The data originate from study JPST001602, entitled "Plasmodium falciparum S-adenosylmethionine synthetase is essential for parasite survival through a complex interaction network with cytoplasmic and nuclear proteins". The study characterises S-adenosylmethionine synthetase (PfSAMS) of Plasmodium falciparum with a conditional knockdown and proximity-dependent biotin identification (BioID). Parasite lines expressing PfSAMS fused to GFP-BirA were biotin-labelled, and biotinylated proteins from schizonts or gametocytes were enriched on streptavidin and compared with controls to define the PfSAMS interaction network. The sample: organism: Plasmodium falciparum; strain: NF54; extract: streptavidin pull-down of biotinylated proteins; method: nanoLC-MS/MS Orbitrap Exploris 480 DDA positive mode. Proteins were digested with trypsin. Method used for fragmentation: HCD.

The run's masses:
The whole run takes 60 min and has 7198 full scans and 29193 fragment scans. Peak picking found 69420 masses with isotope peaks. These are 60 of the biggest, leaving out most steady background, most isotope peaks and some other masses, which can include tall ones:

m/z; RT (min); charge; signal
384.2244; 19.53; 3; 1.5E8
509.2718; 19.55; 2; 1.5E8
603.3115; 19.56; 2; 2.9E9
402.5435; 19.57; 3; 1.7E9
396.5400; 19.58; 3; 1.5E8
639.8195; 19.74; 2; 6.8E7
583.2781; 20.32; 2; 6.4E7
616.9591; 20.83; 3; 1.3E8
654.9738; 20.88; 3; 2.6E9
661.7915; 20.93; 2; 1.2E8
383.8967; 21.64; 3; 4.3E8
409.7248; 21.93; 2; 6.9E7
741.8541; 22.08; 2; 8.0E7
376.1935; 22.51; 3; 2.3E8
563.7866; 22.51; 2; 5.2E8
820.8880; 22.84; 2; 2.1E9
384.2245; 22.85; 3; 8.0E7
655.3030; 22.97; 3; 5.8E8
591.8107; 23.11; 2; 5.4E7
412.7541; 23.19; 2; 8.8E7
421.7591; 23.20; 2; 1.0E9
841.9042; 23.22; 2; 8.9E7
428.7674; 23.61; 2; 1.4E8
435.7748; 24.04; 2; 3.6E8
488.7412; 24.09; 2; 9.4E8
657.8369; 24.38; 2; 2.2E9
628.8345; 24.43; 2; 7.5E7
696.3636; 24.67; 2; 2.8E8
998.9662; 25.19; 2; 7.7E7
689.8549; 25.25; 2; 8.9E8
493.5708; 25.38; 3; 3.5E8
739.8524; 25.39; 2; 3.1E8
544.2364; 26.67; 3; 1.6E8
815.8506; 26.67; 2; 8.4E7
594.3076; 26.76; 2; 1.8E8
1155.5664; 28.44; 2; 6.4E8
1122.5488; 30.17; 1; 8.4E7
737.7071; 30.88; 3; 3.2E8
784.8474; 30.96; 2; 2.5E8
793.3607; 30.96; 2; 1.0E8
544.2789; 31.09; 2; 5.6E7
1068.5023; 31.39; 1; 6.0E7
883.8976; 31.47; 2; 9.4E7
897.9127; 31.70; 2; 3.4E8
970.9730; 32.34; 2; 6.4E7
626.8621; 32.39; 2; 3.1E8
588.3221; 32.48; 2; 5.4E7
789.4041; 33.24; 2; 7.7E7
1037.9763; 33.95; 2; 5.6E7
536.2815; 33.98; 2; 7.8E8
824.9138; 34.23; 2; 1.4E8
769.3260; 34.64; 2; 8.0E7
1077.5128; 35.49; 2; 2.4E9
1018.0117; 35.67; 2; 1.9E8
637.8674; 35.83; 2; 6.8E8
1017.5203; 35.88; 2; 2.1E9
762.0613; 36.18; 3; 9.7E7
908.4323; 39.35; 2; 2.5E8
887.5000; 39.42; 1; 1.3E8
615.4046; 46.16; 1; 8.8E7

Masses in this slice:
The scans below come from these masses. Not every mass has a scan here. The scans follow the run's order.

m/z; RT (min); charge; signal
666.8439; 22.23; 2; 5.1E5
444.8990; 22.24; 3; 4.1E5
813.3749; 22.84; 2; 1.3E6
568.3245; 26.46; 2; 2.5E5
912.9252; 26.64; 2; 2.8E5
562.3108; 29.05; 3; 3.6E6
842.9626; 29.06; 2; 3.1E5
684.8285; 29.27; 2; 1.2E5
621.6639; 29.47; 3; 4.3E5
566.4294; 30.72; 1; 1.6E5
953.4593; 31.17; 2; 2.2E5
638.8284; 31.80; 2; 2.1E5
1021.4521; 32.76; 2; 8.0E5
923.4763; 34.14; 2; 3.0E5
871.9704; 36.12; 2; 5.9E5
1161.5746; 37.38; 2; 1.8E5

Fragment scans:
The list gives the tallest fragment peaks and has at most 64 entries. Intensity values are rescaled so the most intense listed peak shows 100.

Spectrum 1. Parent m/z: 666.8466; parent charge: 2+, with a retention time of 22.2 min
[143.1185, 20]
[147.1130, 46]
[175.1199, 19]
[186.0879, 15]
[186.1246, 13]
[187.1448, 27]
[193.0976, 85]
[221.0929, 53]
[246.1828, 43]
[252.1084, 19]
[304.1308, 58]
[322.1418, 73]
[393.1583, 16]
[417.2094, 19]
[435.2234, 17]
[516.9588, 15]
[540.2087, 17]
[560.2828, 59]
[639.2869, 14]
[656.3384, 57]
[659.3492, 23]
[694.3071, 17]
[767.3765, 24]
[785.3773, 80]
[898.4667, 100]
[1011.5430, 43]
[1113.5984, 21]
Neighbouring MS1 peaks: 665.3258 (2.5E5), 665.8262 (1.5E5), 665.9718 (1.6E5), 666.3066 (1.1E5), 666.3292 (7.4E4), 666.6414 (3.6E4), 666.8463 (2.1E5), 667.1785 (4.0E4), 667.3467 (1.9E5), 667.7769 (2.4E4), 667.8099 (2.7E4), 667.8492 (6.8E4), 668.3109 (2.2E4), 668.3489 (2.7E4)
Fragment assignments:
ion	m/z
y_1 +K	147.11
y_2 +V	246.18
y_6	656.34
y_7 +E	785.38
y_8 +I	898.47
y_9 +L	1011.54
b_2 +GY	221.09
b_3 +T	322.14
b_4 +L	435.22
y_7-H2O	767.38
b_3-H2O	304.13
b_4-H2O	417.21
b_6-H2O	659.35
a_2	193.10
Leading candidate: GYTLIEGHTDVK
Probability: 99%

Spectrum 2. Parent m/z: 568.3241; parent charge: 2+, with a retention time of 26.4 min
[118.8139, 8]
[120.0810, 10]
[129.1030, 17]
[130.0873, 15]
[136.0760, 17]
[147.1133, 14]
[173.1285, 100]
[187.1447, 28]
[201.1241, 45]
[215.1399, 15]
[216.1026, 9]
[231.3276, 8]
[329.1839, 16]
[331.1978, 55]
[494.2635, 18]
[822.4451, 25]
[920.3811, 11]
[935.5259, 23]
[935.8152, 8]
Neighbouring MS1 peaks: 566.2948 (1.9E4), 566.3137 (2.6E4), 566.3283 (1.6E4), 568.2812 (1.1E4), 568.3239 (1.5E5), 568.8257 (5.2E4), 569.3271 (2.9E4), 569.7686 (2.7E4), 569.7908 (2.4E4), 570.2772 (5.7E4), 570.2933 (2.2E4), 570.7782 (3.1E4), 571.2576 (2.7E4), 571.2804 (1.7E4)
Fragment assignments:
ion	m/z
y_1 +K	147.11
y_3 +PS	331.20
y_4 +Y	494.26
y_7 +TNL	822.45
y_8 +I	935.53
b_2 +TV	201.12
y_1-H2O	129.10
y_1-NH3	130.09
a_2	173.13
int IT-CO	187.14
int IT	215.14
int ITN	329.18
immonium Y	136.08
Leading candidate: TVITNLYPSK
Probability: 99%

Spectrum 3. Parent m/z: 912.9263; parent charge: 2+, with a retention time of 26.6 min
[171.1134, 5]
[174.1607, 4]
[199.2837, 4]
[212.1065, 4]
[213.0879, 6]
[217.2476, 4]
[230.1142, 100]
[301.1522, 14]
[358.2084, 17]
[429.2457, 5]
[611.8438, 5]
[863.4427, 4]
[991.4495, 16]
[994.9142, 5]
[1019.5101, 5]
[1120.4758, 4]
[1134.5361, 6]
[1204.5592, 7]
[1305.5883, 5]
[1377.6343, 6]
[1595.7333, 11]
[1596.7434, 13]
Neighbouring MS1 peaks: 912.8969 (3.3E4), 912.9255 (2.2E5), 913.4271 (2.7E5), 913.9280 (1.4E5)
Fragment assignments:
ion	m/z
y_2 +PN	230.11
y_3 +A	301.15
b_8	863.44
b_10 +VG	1019.51
b_11 +D	1134.54
b_14 +EGG	1377.63
b_16 +FA	1595.73
y_2-NH3	213.09
int GI	171.11
b_16 isotope	1596.74
Leading candidate: KYGIDATNVGDEGGFAPN
Probability: 90%

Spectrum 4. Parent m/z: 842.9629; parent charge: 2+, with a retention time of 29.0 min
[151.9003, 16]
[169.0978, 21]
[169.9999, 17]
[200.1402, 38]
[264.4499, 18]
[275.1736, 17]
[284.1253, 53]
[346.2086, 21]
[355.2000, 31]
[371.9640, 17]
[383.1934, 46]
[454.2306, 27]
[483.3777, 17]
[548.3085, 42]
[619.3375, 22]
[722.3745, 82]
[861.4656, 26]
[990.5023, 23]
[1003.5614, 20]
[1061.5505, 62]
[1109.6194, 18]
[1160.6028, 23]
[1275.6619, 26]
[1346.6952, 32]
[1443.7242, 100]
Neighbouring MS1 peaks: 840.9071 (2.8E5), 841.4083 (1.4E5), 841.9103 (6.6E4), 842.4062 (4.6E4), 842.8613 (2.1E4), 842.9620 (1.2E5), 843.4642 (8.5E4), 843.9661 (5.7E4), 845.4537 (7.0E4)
Fragment assignments:
ion	m/z
y_2 +QK	275.17
y_3 +A	346.21
y_5 +TT	548.31
y_6 +A	619.34
y_8 +EL	861.47
y_9 +E	990.50
y_10 +A	1061.55
y_11 +V	1160.60
y_12 +D	1275.66
y_13 +A	1346.70
y_14 +P	1443.72
y_14^2+	722.37
int PA	169.10
int PAD	284.13
int PADV	383.19
int PADVA	454.23
Leading candidate: KLPADVAEELATTAQK
Probability: 99%

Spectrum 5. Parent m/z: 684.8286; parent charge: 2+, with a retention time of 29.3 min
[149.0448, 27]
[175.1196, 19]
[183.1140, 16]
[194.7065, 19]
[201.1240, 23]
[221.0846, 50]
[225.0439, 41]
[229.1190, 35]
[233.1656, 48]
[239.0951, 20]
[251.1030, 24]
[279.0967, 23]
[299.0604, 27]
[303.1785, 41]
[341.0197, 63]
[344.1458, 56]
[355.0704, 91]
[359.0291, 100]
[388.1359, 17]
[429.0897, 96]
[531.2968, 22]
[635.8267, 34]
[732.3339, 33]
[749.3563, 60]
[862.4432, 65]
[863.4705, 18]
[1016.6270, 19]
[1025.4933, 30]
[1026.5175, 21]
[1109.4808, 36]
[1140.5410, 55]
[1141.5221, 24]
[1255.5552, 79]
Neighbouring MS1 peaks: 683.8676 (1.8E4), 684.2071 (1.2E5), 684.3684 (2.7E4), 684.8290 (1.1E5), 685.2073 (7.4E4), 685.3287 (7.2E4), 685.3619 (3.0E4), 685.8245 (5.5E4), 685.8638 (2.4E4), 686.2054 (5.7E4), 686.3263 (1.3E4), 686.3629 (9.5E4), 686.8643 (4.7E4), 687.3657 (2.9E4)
Fragment assignments:
ion	m/z
y_1 +R	175.12
y_2 +Q	303.18
y_4 +VE	531.30
y_5 +W[Dioxidation]	749.36
y_6 +L	862.44
y_7 +Y	1025.49
y_8 +D	1140.54
y_9 +D	1255.56
b_2 +ID	229.12
b_3 +D	344.15
y_5-NH3	732.33
a_2	201.12
Leading candidate: IDDYLW[Dioxidation]VEQR
Probability: 90%

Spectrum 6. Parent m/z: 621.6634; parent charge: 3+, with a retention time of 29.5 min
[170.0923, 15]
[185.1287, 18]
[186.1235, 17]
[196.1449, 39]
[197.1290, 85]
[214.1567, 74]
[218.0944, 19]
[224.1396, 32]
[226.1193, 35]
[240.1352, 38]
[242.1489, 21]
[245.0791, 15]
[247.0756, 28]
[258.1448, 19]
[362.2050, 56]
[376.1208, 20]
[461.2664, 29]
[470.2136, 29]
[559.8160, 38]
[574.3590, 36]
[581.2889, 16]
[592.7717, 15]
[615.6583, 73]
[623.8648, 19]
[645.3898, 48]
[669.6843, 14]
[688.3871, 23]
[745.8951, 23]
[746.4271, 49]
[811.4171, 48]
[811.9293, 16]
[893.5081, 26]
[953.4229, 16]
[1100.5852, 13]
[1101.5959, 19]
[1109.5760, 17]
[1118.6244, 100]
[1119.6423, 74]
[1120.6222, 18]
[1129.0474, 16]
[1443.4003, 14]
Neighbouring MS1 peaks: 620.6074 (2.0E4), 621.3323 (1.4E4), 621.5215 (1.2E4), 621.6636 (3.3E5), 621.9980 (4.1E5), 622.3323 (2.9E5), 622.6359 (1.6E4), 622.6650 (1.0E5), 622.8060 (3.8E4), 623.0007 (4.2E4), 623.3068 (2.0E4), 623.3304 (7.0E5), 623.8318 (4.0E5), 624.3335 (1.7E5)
Fragment assignments:
ion	m/z
y_3 +SQK	362.21
y_4 +V	461.27
y_5 +L	574.36
y_6 +A	645.39
y_7 +T	746.43
y_8 +F	893.51
y_10 +PQ	1118.62
y_10^2+	559.82
y_11^2+ +K	623.86
y_12^2+ +E	688.39
y_13^2+ +D	745.90
y_14^2+ +M	811.42
b_2 +QL	242.15
y_2-NH3	258.14
y_10-NH3	1101.60
b_2-H2O	224.14
b_4-H2O	470.21
b_8-NH3	953.42
a_2	214.16
precursor-H2O^3+	615.66
int AL	185.13
int PQ	226.12
int DE	245.08
int MD	247.08
int MDE	376.12
Leading candidate: QLMDEKPQFTALVSQK
Probability: 99%

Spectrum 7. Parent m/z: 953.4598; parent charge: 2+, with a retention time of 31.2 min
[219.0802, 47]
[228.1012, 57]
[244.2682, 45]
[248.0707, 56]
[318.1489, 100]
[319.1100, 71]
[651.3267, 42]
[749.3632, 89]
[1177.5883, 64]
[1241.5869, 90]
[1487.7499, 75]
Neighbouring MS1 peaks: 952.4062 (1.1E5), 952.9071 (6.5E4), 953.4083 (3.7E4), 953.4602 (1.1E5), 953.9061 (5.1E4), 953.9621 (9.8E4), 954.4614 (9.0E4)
Fragment assignments:
ion	m/z
y_11	1241.59
b_2 +M[Oxidation]A	219.08
b_3 +V	318.15
y_11-CH4SO	1177.59
Leading candidate: M[Oxidation]AVTFVGNSTAIQEM[Oxidation]FK
Probability: 60%
Runners-up: none of these, 40%

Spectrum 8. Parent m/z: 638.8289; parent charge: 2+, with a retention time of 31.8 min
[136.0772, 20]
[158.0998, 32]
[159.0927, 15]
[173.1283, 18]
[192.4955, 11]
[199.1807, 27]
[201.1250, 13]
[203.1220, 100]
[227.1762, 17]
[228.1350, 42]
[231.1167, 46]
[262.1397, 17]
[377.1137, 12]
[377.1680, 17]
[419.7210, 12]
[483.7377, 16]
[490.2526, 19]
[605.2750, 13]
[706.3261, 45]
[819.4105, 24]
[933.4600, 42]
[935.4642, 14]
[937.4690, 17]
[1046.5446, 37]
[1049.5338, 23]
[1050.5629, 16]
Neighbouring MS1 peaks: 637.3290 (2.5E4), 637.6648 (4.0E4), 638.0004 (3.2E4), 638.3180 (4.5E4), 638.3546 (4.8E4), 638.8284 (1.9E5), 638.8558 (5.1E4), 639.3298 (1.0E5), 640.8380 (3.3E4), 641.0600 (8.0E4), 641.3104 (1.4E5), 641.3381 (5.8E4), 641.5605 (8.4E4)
Fragment assignments:
ion	m/z
y_2 +DK	262.14
y_3 +D	377.17
y_4 +I	490.25
y_5 +D	605.28
y_6 +T	706.33
y_7 +I	819.41
y_8 +N	933.46
y_9 +I	1046.54
b_2 +MV	231.12
a_2	203.12
int IN	228.14
Leading candidate: MVINITDIDDK
Probability: 99%

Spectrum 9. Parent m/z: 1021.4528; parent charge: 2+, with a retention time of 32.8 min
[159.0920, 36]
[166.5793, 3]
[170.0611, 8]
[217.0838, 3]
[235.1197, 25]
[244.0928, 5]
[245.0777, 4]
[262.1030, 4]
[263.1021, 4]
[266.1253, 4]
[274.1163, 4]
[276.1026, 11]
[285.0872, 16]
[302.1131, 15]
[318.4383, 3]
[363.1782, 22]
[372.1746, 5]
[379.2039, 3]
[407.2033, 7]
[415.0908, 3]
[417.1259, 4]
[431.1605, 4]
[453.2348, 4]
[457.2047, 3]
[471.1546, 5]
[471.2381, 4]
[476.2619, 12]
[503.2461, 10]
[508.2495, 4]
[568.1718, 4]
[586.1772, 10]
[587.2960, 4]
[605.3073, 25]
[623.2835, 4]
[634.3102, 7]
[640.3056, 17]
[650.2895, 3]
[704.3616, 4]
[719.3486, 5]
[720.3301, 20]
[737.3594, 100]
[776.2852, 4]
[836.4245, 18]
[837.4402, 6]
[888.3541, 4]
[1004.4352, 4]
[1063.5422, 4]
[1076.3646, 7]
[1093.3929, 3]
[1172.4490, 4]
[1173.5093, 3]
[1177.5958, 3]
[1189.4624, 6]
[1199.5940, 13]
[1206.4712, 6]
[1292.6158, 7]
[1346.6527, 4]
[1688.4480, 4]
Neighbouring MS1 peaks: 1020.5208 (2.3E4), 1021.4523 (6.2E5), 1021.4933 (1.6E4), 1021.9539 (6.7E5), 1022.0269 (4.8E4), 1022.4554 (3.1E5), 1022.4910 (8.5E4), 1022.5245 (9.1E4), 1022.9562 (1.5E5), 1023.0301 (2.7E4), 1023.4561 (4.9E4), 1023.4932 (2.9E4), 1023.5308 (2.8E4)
Fragment assignments:
ion	m/z
y_2 +EN	262.10
y_4 +QL	503.25
y_5 +H	640.31
y_6 +P	737.36
y_7 +V	836.42
y_9 +NL	1063.54
y_10 +N	1177.60
y_11 +D	1292.62
b_2 +WD	302.11
b_3 +E	431.16
b_9	1093.39
b_10 +L	1206.47
y_2-H2O	244.09
y_2-NH3	245.08
y_5-NH3	623.28
y_6-H2O	719.35
y_6-NH3	720.33
b_9-NH3	1076.36
a_2	274.12
int PH	235.12
int DF	263.10
int HQ	266.13
int PHQ	363.18
int DEGD	417.13
int DNNL	457.20
int PHQL	476.26
int HQLE	508.25
int PHQLE	605.31
immonium W	159.09
Leading candidate: WDEGDFDNNLVPHQLEN
Probability: 99%

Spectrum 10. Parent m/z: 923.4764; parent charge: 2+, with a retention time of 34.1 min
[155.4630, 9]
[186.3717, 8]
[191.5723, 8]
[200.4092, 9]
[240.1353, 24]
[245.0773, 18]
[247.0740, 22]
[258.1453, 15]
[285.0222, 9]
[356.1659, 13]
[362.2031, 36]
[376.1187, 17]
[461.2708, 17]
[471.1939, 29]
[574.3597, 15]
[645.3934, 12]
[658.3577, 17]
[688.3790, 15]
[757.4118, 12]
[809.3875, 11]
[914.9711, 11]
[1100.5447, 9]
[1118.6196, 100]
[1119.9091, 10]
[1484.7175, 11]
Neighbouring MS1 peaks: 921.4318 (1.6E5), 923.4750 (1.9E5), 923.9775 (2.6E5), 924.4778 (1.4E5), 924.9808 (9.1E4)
Relative to scan 6, this peptide measures about 17.03 Da lighter. Shared peaks include that scan's y_3, y_4, y_5, y_6, y_10 and y_12^2+.
Fragment assignments:
ion	m/z
y_3 +SQK	362.20
y_4 +V	461.27
y_5 +L	574.36
y_6 +A	645.39
y_10	1118.62
y_12^2+ +EK	688.38
b_3 +[Gln->pyro-Glu]-QLM	356.17
b_4 +D	471.19
b_13	1484.72
y_2-NH3	258.15
precursor-NH3^2+	914.97
int DE	245.08
int MD	247.07
int MDE	376.12
int PQFTAL	658.36
Leading candidate: [Gln->pyro-Glu]-QLMDEKPQFTALVSQK
Probability: 90%

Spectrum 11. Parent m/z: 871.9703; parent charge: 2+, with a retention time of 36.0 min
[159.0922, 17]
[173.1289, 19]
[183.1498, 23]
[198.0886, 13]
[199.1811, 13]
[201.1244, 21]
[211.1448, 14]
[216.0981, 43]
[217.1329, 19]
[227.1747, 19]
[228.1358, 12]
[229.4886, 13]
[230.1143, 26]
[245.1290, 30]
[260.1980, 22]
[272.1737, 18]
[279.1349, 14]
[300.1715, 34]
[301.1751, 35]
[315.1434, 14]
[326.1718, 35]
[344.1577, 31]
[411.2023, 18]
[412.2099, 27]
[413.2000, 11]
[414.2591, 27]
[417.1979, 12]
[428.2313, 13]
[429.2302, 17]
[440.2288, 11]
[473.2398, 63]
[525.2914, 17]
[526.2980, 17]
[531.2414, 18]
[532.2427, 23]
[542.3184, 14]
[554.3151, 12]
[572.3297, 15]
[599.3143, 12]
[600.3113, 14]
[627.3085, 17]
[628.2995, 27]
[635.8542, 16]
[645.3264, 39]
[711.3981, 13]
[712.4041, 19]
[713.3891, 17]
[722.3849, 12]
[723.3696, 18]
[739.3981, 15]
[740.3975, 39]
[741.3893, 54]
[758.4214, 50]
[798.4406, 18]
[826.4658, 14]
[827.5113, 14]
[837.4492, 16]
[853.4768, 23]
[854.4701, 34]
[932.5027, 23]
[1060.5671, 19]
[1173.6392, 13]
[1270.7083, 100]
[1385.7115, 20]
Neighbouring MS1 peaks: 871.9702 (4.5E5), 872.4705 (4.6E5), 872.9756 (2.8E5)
Fragment assignments:
ion	m/z
y_2 +LK	260.20
y_8	932.50
y_9 +Q	1060.57
y_10 +I	1173.64
y_11 +P	1270.71
y_11^2+	635.85
y_12 +D	1385.71
y_14^2+ +PL	798.44
b_2 +FP	245.13
b_4 +LD	473.24
y_5-NH3	572.33
y_13-NH3^2+	741.39
a_2	217.13
int PLD	326.17
int QTN	344.16
Leading candidate: FPLDPIQTNQITDLK
Probability: 99%

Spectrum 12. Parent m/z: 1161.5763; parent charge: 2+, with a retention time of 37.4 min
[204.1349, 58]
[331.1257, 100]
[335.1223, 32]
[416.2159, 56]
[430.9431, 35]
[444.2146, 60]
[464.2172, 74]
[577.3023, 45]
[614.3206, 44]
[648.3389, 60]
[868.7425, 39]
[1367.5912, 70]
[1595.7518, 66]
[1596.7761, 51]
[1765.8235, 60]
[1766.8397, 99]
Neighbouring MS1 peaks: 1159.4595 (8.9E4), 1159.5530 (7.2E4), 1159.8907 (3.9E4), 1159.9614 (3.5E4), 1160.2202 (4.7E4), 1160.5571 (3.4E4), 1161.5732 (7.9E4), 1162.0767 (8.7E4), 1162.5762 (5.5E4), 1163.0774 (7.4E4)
Fragment assignments:
ion	m/z
y_2 +GK	204.13
y_4 +ME	464.22
y_5 +I	577.30
y_6 +A	648.34
y_15	1595.75
y_17 +GI	1765.82
b_4	331.13
b_5 +I	444.21
b_7 +IG	614.32
a_5	416.22
y_17 isotope	1766.84
Leading candidate: ASGDIIGIDLGTTNSC[Carbamidomethyl]VAIMEGK
Probability: 90%

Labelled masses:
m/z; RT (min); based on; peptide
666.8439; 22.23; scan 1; GYTLIEGHTDVK
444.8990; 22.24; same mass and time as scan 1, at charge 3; GYTLIEGHTDVK
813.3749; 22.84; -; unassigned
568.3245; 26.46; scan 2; TVITNLYPSK
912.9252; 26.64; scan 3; KYGIDATNVGDEGGFAPN
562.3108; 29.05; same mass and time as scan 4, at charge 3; KLPADVAEELATTAQK
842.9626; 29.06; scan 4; KLPADVAEELATTAQK
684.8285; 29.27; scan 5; IDDYLW[Dioxidation]VEQR
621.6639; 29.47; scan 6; QLMDEKPQFTALVSQK
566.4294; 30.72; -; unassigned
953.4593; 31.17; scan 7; M[Oxidation]AVTFVGNSTAIQEM[Oxidation]FK (uncertain)
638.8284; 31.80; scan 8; MVINITDIDDK
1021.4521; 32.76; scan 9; WDEGDFDNNLVPHQLEN
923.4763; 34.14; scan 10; [Gln->pyro-Glu]-QLMDEKPQFTALVSQK
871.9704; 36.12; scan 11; FPLDPIQTNQITDLK
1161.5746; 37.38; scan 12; ASGDIIGIDLGTTNSC[Carbamidomethyl]VAIMEGK